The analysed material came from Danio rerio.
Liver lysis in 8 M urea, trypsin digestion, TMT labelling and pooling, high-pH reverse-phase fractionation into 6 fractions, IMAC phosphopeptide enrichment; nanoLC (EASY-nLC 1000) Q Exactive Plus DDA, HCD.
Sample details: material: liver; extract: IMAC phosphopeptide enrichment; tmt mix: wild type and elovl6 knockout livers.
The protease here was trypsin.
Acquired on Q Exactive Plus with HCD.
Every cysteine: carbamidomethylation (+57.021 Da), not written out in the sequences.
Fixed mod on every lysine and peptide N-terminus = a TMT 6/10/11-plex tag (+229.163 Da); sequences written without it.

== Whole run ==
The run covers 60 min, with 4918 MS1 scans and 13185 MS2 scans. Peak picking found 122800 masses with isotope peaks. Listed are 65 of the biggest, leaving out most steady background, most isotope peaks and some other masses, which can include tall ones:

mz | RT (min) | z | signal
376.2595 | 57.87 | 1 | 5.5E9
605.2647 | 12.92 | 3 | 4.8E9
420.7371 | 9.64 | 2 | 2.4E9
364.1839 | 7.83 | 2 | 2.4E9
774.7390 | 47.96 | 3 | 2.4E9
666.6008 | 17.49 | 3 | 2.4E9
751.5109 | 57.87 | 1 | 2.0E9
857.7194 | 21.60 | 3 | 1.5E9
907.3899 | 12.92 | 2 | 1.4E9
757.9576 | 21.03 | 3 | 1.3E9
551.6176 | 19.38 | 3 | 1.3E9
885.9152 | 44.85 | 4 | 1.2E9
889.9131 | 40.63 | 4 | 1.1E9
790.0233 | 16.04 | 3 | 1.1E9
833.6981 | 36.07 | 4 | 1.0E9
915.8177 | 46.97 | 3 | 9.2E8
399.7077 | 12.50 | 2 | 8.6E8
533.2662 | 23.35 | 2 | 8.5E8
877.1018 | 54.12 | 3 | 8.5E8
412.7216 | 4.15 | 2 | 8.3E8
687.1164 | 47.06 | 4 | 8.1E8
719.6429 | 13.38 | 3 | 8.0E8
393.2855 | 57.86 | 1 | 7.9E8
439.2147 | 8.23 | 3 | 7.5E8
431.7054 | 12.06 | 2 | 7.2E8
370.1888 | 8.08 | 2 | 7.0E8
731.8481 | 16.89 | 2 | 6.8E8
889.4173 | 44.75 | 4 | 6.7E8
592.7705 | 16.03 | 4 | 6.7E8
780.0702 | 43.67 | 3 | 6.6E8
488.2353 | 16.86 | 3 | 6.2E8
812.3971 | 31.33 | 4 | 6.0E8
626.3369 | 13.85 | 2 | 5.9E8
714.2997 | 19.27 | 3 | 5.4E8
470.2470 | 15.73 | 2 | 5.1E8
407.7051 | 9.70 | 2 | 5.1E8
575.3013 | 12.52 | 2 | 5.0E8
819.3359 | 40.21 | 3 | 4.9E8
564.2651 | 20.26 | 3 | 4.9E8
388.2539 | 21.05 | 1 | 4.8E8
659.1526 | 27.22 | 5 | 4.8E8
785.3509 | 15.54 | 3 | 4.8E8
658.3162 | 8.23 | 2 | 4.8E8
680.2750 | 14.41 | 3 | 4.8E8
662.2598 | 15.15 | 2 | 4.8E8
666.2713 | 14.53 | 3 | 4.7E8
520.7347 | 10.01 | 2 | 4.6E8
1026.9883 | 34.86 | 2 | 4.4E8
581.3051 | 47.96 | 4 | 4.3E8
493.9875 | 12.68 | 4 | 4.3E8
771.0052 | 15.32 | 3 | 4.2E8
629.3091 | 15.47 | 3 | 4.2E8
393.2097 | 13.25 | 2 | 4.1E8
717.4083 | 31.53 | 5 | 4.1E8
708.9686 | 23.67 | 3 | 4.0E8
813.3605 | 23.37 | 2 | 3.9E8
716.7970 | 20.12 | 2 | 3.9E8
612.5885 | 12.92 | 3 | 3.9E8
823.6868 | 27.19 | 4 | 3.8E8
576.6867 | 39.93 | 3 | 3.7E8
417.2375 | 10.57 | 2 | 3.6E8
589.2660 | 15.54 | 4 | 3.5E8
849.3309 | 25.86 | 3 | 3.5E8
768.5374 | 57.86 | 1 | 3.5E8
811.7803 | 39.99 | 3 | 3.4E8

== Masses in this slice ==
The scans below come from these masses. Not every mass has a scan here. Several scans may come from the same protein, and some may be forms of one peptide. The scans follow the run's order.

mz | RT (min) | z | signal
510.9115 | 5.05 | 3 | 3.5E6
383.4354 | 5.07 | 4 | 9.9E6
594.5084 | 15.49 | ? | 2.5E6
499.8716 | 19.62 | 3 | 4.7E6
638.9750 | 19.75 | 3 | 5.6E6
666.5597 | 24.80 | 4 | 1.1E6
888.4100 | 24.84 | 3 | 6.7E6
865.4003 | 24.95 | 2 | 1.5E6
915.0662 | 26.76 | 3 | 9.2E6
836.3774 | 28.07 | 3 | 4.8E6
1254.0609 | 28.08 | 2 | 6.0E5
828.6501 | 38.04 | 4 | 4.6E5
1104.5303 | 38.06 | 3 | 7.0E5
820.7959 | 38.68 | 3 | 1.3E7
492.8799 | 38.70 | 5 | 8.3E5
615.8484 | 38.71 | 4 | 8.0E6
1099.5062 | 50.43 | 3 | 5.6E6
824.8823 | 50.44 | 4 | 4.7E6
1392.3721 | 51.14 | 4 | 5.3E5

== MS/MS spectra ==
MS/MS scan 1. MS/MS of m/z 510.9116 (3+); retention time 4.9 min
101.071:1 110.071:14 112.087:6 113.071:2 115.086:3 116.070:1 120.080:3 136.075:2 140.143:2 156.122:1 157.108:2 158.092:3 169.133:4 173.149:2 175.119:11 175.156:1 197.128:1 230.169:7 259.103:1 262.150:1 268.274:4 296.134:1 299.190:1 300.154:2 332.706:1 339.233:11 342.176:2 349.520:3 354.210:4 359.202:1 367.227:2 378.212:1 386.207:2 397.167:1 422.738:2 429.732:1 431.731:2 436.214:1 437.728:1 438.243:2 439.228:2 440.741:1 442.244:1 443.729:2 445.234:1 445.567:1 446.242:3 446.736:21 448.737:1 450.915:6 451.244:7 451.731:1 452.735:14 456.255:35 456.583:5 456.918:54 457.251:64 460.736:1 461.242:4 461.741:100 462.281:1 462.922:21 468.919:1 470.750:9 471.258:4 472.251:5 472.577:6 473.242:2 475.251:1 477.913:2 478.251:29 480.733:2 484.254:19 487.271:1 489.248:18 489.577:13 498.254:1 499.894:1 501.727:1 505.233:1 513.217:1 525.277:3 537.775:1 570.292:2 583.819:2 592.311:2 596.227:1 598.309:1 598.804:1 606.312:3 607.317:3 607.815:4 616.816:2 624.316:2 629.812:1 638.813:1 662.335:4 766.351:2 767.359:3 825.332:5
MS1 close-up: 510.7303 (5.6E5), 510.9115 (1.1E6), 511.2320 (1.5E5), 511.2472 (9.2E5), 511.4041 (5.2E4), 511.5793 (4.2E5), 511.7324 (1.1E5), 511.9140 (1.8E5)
Candidate peptides: {"HM[Oxidation]TRHS[Phospho]PPSR": "confident, 99%"}
From: Serine/arginine-rich splicing factor 9 (srsf9, F1QVC6)
Marked peaks:
456.255 → y4
478.251 → p-H3PO4+++
489.248 → b6-H3PO4++
110.071 → imm(H)
489.577 → p-CH4SO+++
175.119 → y1
339.233 → a1
230.169 → tag ion
112.087 → imm(R-NH3)
662.335 → y6-H3PO4
525.277 → y5-H3PO4
158.092 → y1-NH3
439.228 → y4-NH3
367.227 → b1
386.207 → b4++
438.243 → y4-H2O
342.176 → y3-NH3
157.108 → y1-H2O
262.150 → y2
629.812 → b9-H3PO4++
537.775 → b7-H3PO4++
505.233 → p-NH3+++
359.202 → y3

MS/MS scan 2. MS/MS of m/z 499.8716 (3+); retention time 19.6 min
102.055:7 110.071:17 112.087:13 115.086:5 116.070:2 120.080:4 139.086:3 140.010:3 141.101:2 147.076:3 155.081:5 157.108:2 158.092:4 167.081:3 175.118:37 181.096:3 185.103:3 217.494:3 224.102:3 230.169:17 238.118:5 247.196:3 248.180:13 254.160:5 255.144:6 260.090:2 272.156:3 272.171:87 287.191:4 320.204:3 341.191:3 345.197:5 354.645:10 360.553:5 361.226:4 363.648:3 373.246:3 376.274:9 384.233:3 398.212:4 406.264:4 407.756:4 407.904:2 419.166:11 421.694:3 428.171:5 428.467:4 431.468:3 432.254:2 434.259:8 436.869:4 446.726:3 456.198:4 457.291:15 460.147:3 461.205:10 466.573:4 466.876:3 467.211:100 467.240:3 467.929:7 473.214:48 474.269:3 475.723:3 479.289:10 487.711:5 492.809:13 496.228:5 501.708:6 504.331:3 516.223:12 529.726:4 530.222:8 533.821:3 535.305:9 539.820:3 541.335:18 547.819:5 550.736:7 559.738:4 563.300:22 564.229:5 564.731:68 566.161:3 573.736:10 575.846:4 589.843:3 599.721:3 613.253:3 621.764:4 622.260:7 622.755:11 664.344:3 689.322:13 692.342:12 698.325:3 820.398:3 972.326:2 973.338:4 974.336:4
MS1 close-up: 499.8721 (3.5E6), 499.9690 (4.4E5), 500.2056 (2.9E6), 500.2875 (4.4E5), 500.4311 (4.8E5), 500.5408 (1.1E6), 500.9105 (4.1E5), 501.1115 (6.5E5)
Candidate peptides: none found

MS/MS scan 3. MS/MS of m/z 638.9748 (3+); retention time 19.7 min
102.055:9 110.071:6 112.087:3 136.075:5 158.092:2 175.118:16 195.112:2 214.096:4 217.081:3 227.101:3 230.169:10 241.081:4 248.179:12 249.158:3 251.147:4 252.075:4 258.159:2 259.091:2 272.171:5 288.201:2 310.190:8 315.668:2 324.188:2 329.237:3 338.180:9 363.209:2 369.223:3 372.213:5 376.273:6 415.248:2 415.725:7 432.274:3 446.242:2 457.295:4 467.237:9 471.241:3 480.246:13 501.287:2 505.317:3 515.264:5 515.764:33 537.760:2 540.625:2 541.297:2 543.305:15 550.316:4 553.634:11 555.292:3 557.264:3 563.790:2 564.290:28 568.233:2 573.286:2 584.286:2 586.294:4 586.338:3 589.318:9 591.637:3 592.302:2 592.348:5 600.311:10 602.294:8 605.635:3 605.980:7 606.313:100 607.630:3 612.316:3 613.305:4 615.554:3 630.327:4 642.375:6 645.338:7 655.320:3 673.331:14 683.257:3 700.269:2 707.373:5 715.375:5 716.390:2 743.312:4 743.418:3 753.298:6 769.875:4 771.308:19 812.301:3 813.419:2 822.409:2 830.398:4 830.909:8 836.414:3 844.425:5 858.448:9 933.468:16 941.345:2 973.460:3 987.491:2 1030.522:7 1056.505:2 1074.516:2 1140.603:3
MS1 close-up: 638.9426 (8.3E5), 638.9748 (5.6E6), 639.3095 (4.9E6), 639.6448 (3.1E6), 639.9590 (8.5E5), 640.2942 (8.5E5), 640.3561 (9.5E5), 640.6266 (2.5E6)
Candidate peptides: {"ANQVTDESLES[Phospho]TRR": "leaning, 75%", "ANQVTDESLEST[Phospho]RR": "doubtful, 15%", "ANQVTDES[Phospho]LESTRR": "doubtful, 5%"}
From: Synaptosomal-associated protein (snap23.1, A0A8M2B5L7)
Marked peaks (first sequence):
606.313 → p-H3PO4+++
175.118 → y1
543.305 → b3
480.246 → y8-H3PO4++
230.169 → tag ion
858.448 → b6
102.055 → imm(E)
415.725 → y7-H3PO4++
642.375 → b4
372.213 → y6-H3PO4++
630.327 → y5-H3PO4
251.147 → y4-H3PO4++
743.418 → b5
112.087 → imm(R-NH3)
987.491 → b7
415.248 → b2
501.287 → y4-H3PO4
315.668 → y5-H3PO4++
158.092 → y1-NH3
1056.505 → b8-H2O
1074.516 → b8
537.760 → y9-H3PO4++

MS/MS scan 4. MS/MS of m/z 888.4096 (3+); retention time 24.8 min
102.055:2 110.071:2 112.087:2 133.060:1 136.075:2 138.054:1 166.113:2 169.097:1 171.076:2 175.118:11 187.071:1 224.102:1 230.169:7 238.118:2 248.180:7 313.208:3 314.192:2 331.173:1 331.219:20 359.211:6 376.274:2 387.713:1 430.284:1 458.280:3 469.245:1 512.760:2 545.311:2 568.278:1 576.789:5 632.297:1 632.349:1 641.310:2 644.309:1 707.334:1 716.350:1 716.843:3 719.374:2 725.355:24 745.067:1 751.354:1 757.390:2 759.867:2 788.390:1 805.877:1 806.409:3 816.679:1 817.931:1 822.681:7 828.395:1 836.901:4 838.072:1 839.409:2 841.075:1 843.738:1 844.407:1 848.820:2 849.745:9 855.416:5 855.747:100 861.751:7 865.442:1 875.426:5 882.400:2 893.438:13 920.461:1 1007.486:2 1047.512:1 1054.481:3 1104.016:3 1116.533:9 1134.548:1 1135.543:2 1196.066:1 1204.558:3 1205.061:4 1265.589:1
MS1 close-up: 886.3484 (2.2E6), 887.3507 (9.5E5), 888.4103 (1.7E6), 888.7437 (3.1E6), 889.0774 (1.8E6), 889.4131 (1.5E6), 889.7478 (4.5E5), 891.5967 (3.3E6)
Candidate peptides: {"EVSSSSSPGS[Phospho]PAEQSYLNTDRR": "confident, 99%"}
From: GATA-binding protein 6 (gata6, Q6NW63)
Marked peaks:
855.747 → p-H3PO4+++
725.355 → y12++
331.219 → y2
893.438 → b7
175.118 → y1
1116.533 → b10-H3PO4
230.169 → tag ion
359.211 → b1
576.789 → y9++
875.426 → b7-H2O
836.901 → y15-H3PO4++
806.409 → b6
458.280 → b2
313.208 → y2-H2O
1054.481 → y20-H3PO4++
716.843 → y12-NH3++
1104.016 → y21-H3PO4++
719.374 → b5
112.087 → imm(R-NH3)
545.311 → b3
102.055 → imm(E)
641.310 → y10++
882.400 → p-H2O+++
166.113 → y2++
136.075 → imm(Y)
512.760 → y8++
1007.486 → y8-NH3
759.867 → y13-H3PO4++
1135.543 → y9-NH3
314.192 → y2-NH3
757.390 → y6-NH3
865.442 → a7
632.349 → b4
716.350 → y12-H2O++
169.097 → internal PA
788.390 → b6-H2O
568.278 → y9-NH3++
387.713 → y6++
331.173 → y5++
644.309 → y5-NH3
1196.066 → b21-H3PO4++
1047.512 → b9
469.245 → y7++
430.284 → a2
920.461 → y7-NH3

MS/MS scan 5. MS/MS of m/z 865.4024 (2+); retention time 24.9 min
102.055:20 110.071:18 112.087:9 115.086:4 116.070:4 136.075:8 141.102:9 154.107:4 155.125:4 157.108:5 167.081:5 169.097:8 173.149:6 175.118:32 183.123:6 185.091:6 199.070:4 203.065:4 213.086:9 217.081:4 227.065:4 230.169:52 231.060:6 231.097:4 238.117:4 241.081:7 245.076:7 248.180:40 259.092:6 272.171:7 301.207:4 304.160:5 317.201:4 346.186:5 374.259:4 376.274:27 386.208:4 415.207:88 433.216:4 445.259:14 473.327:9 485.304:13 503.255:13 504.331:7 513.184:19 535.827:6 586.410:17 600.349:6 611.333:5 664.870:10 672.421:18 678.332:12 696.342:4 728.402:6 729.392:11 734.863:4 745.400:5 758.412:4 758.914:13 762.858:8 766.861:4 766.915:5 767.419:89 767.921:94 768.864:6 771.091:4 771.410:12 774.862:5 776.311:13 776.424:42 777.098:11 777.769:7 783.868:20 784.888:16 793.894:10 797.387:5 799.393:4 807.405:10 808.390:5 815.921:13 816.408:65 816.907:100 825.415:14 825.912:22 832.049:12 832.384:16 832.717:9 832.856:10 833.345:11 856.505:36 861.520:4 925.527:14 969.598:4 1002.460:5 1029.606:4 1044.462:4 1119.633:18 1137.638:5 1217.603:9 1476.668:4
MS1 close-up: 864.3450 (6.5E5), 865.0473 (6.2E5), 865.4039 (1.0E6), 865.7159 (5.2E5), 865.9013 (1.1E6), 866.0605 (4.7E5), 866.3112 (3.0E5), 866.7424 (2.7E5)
Candidate peptides: unknown

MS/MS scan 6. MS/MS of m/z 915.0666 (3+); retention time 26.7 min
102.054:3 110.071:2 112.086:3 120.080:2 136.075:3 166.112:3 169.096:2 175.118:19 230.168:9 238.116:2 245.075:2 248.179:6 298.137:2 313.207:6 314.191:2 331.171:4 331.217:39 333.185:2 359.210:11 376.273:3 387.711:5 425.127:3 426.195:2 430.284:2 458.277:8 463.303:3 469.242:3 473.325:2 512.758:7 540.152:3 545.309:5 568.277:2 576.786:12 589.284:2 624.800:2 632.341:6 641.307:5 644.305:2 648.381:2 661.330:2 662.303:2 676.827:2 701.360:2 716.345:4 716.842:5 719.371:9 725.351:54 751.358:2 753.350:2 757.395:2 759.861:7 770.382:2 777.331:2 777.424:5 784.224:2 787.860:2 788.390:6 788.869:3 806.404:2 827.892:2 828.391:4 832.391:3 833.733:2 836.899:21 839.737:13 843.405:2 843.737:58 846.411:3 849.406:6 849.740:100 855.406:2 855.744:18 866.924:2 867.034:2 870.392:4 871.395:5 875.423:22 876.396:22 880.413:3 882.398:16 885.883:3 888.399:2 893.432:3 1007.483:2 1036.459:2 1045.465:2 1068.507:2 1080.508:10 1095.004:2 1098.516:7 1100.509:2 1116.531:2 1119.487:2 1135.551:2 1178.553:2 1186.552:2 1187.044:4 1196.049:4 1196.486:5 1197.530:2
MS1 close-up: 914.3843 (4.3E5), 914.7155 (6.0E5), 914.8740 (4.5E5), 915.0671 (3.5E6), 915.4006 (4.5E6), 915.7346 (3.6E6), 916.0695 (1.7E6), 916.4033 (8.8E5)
Relative to scan 4, this peptide measures about 79.97 Da heavier. Shared peaks include that scan's y2++, y5++, y6++, y7++, y8++, y9++, y10++ and y12++.
Candidate peptides: {"EVSSSSS[Phospho]PGS[Phospho]PAEQSYLNTDRR": "fairly confident, 90%", "EVSSSS[Phospho]SPGS[Phospho]PAEQSYLNTDRR": "doubtful, 10%"}
From: GATA-binding protein 6 (gata6, Q6NW63)
Marked peaks (first sequence):
725.351 → y12++
331.217 → y2
875.423 → b7-H3PO4
836.899 → y15-H3PO4++
175.118 → y1
882.398 → p-H3PO4+++
576.786 → y9++
359.210 → b1
230.168 → tag ion
719.371 → b5
458.277 → b2
512.758 → y8++
759.861 → y13-H3PO4++
313.207 → y2-H2O
632.341 → b4
788.390 → b6-H2O
641.307 → y10++
545.309 → b3
387.711 → y6++
1196.486 → b10-H3PO4
716.842 → y12-NH3++
716.345 → y12-H2O++
331.171 → y5++
112.086 → imm(R-NH3)
166.112 → y2++
469.242 → y7++
136.075 → imm(Y)
885.883 → y15++
102.054 → imm(E)
1007.483 → y8-NH3
314.191 → y2-NH3
701.360 → b5-H2O
806.404 → b6
644.305 → y5-NH3
568.277 → y9-NH3++
430.284 → a2
169.096 → internal PA
661.330 → y5
298.137 → internal PAE
757.395 → y6-NH3
676.827 → y11++
426.195 → internal PAEQ

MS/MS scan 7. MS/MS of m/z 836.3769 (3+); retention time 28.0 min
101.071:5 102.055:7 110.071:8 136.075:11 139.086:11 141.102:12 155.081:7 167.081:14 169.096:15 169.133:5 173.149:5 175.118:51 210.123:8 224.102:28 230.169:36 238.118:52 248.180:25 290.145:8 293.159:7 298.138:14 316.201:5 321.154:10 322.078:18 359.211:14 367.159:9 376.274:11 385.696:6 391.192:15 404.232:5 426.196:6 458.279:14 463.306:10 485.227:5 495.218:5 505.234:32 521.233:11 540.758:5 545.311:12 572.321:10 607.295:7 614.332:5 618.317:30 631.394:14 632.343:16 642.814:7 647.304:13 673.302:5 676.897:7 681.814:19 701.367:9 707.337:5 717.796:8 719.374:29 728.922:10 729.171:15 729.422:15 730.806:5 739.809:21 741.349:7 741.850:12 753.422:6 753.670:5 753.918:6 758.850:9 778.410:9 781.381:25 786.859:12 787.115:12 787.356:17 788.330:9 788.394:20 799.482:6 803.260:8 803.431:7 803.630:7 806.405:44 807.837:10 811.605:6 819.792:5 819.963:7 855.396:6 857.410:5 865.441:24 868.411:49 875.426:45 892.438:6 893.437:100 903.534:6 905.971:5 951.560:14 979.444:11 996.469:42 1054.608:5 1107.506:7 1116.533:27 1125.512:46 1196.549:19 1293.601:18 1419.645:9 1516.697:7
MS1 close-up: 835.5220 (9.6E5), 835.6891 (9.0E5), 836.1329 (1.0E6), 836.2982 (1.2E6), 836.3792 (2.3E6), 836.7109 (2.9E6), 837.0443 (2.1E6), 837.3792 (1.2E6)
Relative to scan 4, the neutral mass is about 156.10 Da lighter. Recurring here: scan 4's b1, b2, b3, b4, b5, b6, b7 and y1. Moved by the same mass, divided by the ion's charge: that scan's y12++ to 647.304 (y11++ here).
Candidate peptides: {"EVSSSSSPGS[Phospho]PAEQSYLNTDR": "confident, 99%"}
From: GATA-binding protein 6 (gata6, Q6NW63)
Marked peaks:
893.437 → b7
175.118 → y1
868.411 → y7
1125.512 → y9
875.426 → b7-H2O
806.405 → b6
996.469 → y8
230.169 → tag ion
505.234 → y4
618.317 → y5
719.374 → b5
1116.533 → b10-H3PO4
781.381 → y6
865.441 → a7
788.394 → b6-H2O
681.814 → y12-H3PO4++
1196.549 → y10
1293.601 → y11
322.078 → internal PGS[Phospho]
632.343 → b4
391.192 → y3
169.096 → internal PA
458.279 → b2
359.211 → b1
298.138 → internal PAE
647.304 → y11++
141.102 → internal PA-CO
545.311 → b3
979.444 → y8-NH3
136.075 → imm(Y)
807.837 → y14++
778.410 → a6
1419.645 → y13-H3PO4
758.850 → y14-H3PO4++
701.367 → b5-H2O
290.145 → y2
1516.697 → y14-H3PO4
102.055 → imm(E)
1107.506 → y9-H2O
155.081 → internal PG
426.196 → y7-NH3++
614.332 → b4-H2O
730.806 → y12++
101.071 → imm(Q)

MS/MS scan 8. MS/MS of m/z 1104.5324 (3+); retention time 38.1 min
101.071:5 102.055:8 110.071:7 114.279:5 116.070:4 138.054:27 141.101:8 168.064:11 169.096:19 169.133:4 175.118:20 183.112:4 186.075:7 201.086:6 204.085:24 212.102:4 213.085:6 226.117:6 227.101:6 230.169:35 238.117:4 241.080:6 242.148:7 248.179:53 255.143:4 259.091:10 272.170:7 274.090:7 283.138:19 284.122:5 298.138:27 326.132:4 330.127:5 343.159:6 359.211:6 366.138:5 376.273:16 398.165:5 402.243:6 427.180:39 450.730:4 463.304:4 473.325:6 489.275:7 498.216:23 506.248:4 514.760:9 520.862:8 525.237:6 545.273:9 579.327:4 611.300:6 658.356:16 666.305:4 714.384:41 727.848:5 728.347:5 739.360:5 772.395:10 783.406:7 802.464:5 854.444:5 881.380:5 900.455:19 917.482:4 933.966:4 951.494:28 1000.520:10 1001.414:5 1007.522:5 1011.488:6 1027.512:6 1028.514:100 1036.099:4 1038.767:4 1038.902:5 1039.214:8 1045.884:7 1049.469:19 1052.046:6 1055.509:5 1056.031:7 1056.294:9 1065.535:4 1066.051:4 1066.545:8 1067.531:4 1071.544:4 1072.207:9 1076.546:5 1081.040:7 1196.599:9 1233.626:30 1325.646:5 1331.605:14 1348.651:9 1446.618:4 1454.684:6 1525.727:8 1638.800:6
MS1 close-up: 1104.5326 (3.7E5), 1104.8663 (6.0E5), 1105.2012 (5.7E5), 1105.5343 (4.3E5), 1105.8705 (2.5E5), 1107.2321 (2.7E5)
Candidate peptides: {"EGEINQQPAEEAIQVDPANPAS[Phospho]PQSNLR": "confident, 99%"}
From: KN motif and ankyrin repeat domain-containing protein 2 (kank2, X1WE18)
Marked peaks:
1028.514 → b7
714.384 → y6
427.180 → internal PAEE
230.169 → tag ion
1233.626 → y12-H3PO4
951.494 → y9-H3PO4
298.138 → internal PAE
498.216 → internal PAEEA
175.118 → y1
1049.469 → y9
900.455 → b6
283.138 → internal PAN
658.356 → b4
1331.605 → y12
772.395 → b5
1000.520 → a7
545.273 → b3
1196.599 → b9
1348.651 → y13-H3PO4
1525.727 → b12
102.055 → imm(E)
783.406 → y7-H3PO4
489.275 → y4
402.243 → y3
525.237 → y9++
611.300 → internal PAEEAI
1011.488 → b7-NH3
359.211 → b1
1638.800 → b13
343.159 → internal QVD
1454.684 → b11
284.122 → internal DPA
101.071 → imm(Q)
330.127 → internal AEE
1325.646 → b10
881.380 → y7
398.165 → internal DPAN
854.444 → y8-H3PO4
1446.618 → y13
1065.535 → y10-H3PO4
666.305 → y12++

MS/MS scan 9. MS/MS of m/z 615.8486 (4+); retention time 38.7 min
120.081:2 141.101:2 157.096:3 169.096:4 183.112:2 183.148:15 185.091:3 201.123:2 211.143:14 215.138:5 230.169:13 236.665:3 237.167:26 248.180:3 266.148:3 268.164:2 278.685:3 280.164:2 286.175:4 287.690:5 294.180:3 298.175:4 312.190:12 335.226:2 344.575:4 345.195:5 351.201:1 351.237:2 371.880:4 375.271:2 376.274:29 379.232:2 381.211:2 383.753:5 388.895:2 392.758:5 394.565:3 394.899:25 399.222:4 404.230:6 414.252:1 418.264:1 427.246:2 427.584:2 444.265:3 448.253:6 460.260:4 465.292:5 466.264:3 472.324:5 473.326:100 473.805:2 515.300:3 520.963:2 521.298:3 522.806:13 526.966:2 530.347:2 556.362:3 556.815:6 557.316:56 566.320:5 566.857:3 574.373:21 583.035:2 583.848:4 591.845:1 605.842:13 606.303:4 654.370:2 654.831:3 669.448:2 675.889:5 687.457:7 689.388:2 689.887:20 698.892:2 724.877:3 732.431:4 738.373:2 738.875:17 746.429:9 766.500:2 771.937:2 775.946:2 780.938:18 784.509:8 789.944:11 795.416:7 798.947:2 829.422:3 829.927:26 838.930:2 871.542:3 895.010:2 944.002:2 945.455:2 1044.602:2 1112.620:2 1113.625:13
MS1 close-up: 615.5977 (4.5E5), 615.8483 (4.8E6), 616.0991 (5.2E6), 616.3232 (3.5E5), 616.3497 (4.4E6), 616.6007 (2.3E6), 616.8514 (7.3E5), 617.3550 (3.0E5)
Candidate peptides: {"DVAGKDS[Phospho]PPAISPLTPK": "confident, 99%"}
From: Adenosylhomocysteinase-like 2b (ahcyl2b, Q6PC06)
Marked peaks:
473.326 → y2
557.316 → b7-H3PO4++
376.274 → y1
237.167 → y2++
829.927 → b12-H2O++
574.373 → y3
689.887 → b10-H3PO4++
738.875 → b10++
183.148 → internal PL-CO
211.143 → internal PL
230.169 → tag ion
605.842 → b8-H3PO4++
522.806 → b6++
1113.625 → b7-H3PO4
312.190 → internal PLT
789.944 → b12-H3PO4++
746.429 → b11-H3PO4++
784.509 → y5
795.416 → b11++
687.457 → y4
383.753 → y5-H2O++
287.690 → y3++
215.138 → internal LT
465.292 → b5++
345.195 → b1
392.758 → y5++
169.096 → internal PA
298.175 → internal ISP
606.303 → b7++
399.222 → internal SPLT
444.265 → b2
556.362 → y3-H2O
466.264 → internal PPAIS
515.300 → b3
266.148 → internal PPA
157.096 → internal SP-CO
185.091 → internal SP
278.685 → y3-H2O++
871.542 → y6
654.831 → b8++
294.180 → internal PLT-H2O
335.226 → y4-H2O++
766.500 → y5-H2O
1044.602 → b6
141.101 → internal PA-CO
838.930 → b12++
280.164 → internal ISP-H2O
201.123 → internal IS
895.010 → b14-H3PO4++
379.232 → internal PPAI
669.448 → y4-H2O
944.002 → b14++
654.370 → b9-H3PO4++
183.112 → internal IS-H2O

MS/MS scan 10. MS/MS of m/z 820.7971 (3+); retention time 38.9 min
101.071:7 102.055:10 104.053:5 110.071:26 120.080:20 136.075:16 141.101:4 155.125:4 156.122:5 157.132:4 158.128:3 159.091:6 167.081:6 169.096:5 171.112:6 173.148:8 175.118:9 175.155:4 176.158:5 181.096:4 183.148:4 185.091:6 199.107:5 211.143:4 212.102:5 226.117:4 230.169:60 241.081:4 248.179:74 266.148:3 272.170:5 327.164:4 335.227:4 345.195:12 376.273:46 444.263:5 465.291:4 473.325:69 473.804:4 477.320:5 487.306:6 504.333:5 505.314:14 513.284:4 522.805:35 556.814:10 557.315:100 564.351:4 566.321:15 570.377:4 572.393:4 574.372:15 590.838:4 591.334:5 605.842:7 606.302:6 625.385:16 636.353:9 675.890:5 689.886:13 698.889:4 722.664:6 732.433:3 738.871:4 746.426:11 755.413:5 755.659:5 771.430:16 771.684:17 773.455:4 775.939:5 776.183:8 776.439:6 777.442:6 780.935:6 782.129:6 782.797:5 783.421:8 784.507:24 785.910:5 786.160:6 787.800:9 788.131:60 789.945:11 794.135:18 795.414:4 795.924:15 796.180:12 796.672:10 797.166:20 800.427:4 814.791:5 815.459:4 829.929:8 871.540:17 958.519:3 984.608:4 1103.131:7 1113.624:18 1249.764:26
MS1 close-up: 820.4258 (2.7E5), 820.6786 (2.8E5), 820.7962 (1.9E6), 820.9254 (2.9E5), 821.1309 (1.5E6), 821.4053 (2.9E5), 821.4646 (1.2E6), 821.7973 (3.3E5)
Same neutral mass as scan 9, in a different charge state and at about the same time. Shared peaks include that scan's b7++, b10++, b11++, y1, y2, y3, y5 and y6.
Candidate peptides: {"DVAGKDS[Phospho]PPAISPLTPK": "confident, 99%"}
From: Adenosylhomocysteinase-like 2b (ahcyl2b, Q6PC06)
Marked peaks:
557.315 → b7-H3PO4++
473.325 → y2
230.169 → tag ion
788.131 → p-H3PO4+++
376.273 → y1
522.805 → b6++
1249.764 → y10
784.507 → y5
1113.624 → b7-H3PO4
871.540 → y6
625.385 → y10++
574.372 → y3
689.886 → b10-H3PO4++
345.195 → b1
789.945 → b12-H3PO4++
746.426 → b11-H3PO4++
829.929 → b12-H2O++
605.842 → b8-H3PO4++
167.081 → internal SP-H2O
487.306 → a3
606.302 → b7++
171.112 → internal VA
185.091 → internal SP
199.107 → internal TP
814.791 → p-H2O+++
169.096 → internal PA
444.263 → b2
465.291 → b5++
183.148 → internal PL-CO
738.871 → b10++
211.143 → internal PL
335.227 → y4-H2O++
181.096 → internal TP-H2O
141.101 → internal PA-CO
795.414 → b11++
266.148 → internal PPA

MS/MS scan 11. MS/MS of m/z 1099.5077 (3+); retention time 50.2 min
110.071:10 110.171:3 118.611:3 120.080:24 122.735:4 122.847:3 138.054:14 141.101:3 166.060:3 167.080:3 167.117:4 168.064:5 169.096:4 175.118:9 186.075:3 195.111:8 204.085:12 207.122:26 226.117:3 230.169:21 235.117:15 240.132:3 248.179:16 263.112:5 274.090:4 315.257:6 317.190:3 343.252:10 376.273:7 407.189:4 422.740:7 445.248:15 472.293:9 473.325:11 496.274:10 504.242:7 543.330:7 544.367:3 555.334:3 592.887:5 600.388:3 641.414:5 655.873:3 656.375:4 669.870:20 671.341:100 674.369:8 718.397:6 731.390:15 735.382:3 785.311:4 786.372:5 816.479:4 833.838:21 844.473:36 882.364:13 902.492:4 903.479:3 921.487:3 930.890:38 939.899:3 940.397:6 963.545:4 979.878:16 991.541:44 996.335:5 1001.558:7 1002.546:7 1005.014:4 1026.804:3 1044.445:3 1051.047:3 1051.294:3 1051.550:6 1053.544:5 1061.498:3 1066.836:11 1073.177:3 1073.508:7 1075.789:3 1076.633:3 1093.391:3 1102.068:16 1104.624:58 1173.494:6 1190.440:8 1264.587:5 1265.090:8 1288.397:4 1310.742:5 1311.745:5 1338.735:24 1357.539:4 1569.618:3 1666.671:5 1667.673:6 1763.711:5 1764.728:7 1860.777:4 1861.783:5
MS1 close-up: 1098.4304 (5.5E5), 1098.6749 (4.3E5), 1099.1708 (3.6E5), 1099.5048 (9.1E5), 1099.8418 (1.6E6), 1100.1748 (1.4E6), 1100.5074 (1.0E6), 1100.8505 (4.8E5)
Candidate peptides: {"IEAMGLFLPHPPPPDS[Phospho]DEEEDPEGAAAR": "confident, 99%"}
From: Male-enhanced antigen 1 (mea1, A0AB13AA03)
Marked peaks:
671.341 → y7
1104.624 → b8
991.541 → b7
930.890 → y18-H3PO4++
844.473 → b6
207.122 → internal PH-CO
1338.735 → b10
120.080 → imm(F)
230.169 → tag ion
833.838 → y16-H3PO4++
669.870 → b10++
979.878 → y18++
731.390 → b5
235.117 → internal PH
445.248 → y5
882.364 → y17-H3PO4++
1066.836 → p-H3PO4+++
110.071 → imm(H)
343.252 → b1
472.293 → b2
175.118 → y1
1265.090 → b21-H3PO4++ 13C
674.369 → b4
195.111 → internal PP
504.242 → internal PPPPD
1764.728 → y17-H3PO4 13C
543.330 → b3
315.257 → a1
1173.494 → y11
718.397 → b11++
1667.673 → y16-H3PO4 13C
1311.745 → a10 13C
1310.742 → a10
1666.671 → y16-H3PO4
1861.783 → y18-H3PO4 13C
786.372 → y8
1264.587 → b21-H3PO4++
1763.711 → y17-H3PO4
167.117 → internal PP-CO
963.545 → a7
407.189 → internal PPPD
1357.539 → y13-H3PO4
1860.777 → y18-H3PO4
816.479 → a6
785.311 → y15-H3PO4++
1569.618 → y15-H3PO4
1044.445 → y10
317.190 → y3
1076.633 → a8
921.487 → b15++

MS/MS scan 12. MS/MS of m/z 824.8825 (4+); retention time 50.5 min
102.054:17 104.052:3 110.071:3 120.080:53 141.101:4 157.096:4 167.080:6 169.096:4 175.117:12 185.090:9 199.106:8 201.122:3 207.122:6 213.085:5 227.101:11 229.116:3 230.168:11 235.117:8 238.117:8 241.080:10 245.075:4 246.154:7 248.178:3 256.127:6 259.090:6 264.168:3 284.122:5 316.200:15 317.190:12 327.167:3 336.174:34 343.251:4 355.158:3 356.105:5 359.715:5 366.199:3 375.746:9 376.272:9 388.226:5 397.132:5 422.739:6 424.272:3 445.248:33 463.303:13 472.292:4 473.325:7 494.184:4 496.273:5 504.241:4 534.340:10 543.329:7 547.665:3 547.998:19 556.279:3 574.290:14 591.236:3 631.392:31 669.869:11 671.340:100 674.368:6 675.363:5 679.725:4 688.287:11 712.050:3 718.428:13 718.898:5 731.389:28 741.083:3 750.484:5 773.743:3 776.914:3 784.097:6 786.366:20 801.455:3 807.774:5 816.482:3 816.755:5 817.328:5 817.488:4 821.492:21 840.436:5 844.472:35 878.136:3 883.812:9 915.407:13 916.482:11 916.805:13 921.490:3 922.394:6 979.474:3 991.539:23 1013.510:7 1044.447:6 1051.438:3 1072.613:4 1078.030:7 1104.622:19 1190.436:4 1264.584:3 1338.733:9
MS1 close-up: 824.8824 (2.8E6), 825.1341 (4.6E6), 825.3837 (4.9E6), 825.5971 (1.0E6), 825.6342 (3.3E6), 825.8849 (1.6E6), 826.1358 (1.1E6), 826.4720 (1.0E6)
Same neutral mass as scan 11, at another charge and at about the same time. The peaks in common include that scan's b10++, b15++, y1, y3, y5, y7, y8 and y10.
Candidate peptides: {"IEAMGLFLPHPPPPDS[Phospho]DEEEDPEGAAAR": "confident, 99%"}
From: Male-enhanced antigen 1 (mea1, A0AB13AA03)
Marked peaks:
671.340 → y7
120.080 → imm(F)
844.472 → b6
336.174 → y7++
445.248 → y5
731.389 → b5
991.539 → b7
786.366 → y8
1104.622 → b8
102.054 → imm(E)
574.290 → y6
915.407 → y9
317.190 → y3
175.117 → y1
230.168 → tag ion
669.869 → b10++
227.101 → internal PE
241.080 → internal EE-H2O
1338.733 → b10
185.090 → internal PD-CO
235.117 → internal PH
199.106 → internal PE-CO
1078.030 → b18-H3PO4++
1013.510 → b17-H3PO4++
543.329 → b3
246.154 → y2
1044.447 → y10
207.122 → internal PH-CO
259.090 → internal EE
674.368 → b4
284.122 → internal PEG
213.085 → internal PD
388.226 → y4
472.292 → b2
504.241 → internal PPPPD
343.251 → b1
245.075 → internal DE
1264.584 → b21-H3PO4++
816.482 → a6
556.279 → y6-H2O
327.167 → y7-H2O++
110.071 → imm(H)
355.158 → internal PEGA
104.052 → imm(M)
921.490 → b15++

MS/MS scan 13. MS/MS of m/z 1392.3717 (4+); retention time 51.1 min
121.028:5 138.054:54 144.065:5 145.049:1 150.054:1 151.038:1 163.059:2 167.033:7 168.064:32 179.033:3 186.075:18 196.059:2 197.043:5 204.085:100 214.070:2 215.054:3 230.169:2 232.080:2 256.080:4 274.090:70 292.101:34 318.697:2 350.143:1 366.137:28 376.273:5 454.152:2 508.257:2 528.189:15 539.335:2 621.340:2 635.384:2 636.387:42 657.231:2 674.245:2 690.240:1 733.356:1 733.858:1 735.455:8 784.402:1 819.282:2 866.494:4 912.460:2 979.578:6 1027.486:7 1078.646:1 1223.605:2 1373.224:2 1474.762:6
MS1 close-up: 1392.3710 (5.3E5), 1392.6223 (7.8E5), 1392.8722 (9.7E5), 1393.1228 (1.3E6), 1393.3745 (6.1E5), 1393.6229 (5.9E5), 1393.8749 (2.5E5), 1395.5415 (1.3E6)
Candidate peptides: {"YDIYQDPVN[Glycan:HexNAc4Hex7NeuAc3]QTTVLMVPYK isolated at M+1": "fairly confident, 90%"}
From: Serine (Or cysteine) proteinase inhibitor, clade A (Alpha-1 antiproteinase, antitrypsin), member 1, like precursor (serpina1l, A0A8N7V0N1)
Marked peaks:
204.085 → HexNAc oxonium
274.090 → NeuAc-H2O oxonium
138.054 → HexNAc fragment oxonium
636.387 → y3
292.101 → NeuAc oxonium
168.064 → HexNAc-2H2O oxonium
366.137 → HexHexNAc oxonium
186.075 → HexNAc-H2O oxonium
528.189 → Hex2HexNAc oxonium
735.455 → y4
1027.486 → b6
1474.762 → Y1++
979.578 → y6
376.273 → y1
144.065 → HexNAc fragment oxonium
866.494 → y5
912.460 → b5
508.257 → b2
318.697 → y3++
621.340 → b3
1223.605 → b8
539.335 → y2
1373.224 → Y0++
657.231 → HexHexNAcNeuAc oxonium
230.169 → tag ion
784.402 → b4
1078.646 → y7

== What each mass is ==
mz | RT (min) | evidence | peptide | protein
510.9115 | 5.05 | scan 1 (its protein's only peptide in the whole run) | HM[Oxidation]TRHS[Phospho]PPSR | srsf9 (rests on one peptide)
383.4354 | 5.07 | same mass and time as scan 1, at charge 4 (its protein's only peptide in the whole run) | HM[Oxidation]TRHS[Phospho]PPSR | srsf9 (rests on one peptide)
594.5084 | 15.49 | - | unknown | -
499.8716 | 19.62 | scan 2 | unknown | -
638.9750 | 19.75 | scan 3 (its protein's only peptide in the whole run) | ANQVTDESLES[Phospho]TRR (site uncertain) | snap23.1 (rests on one peptide)
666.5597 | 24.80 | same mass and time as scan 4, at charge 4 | EVSSSSSPGS[Phospho]PAEQSYLNTDRR | gata6
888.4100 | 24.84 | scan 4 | EVSSSSSPGS[Phospho]PAEQSYLNTDRR | gata6
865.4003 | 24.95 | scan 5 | unknown | -
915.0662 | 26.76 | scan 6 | EVSSSSS[Phospho]PGS[Phospho]PAEQSYLNTDRR (site uncertain) | gata6
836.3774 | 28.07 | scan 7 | EVSSSSSPGS[Phospho]PAEQSYLNTDR | gata6
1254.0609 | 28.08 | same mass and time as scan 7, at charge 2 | EVSSSSSPGS[Phospho]PAEQSYLNTDR | gata6
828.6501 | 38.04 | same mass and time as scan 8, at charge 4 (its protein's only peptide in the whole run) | EGEINQQPAEEAIQVDPANPAS[Phospho]PQSNLR | kank2 (rests on one peptide)
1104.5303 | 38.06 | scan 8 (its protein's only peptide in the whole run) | EGEINQQPAEEAIQVDPANPAS[Phospho]PQSNLR | kank2 (rests on one peptide)
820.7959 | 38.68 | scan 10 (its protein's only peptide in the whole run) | DVAGKDS[Phospho]PPAISPLTPK | ahcyl2b (rests on one peptide)
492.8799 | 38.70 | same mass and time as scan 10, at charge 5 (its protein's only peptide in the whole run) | DVAGKDS[Phospho]PPAISPLTPK | ahcyl2b (rests on one peptide)
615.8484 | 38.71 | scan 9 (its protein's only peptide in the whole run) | DVAGKDS[Phospho]PPAISPLTPK | ahcyl2b (rests on one peptide)
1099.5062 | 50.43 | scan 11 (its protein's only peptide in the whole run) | IEAMGLFLPHPPPPDS[Phospho]DEEEDPEGAAAR | mea1 (rests on one peptide)
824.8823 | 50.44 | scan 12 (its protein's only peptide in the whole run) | IEAMGLFLPHPPPPDS[Phospho]DEEEDPEGAAAR | mea1 (rests on one peptide)
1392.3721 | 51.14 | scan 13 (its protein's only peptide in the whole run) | YDIYQDPVN[Glycan:HexNAc4Hex7NeuAc3]QTTVLMVPYK isolated at M+1 | serpina1l (rests on one peptide)

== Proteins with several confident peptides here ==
- Scans 4, 6 and 7: 2 peptides of GATA-binding protein 6 (gata6, Q6NW63). These scans cover residues 14-35 of its 501 residues.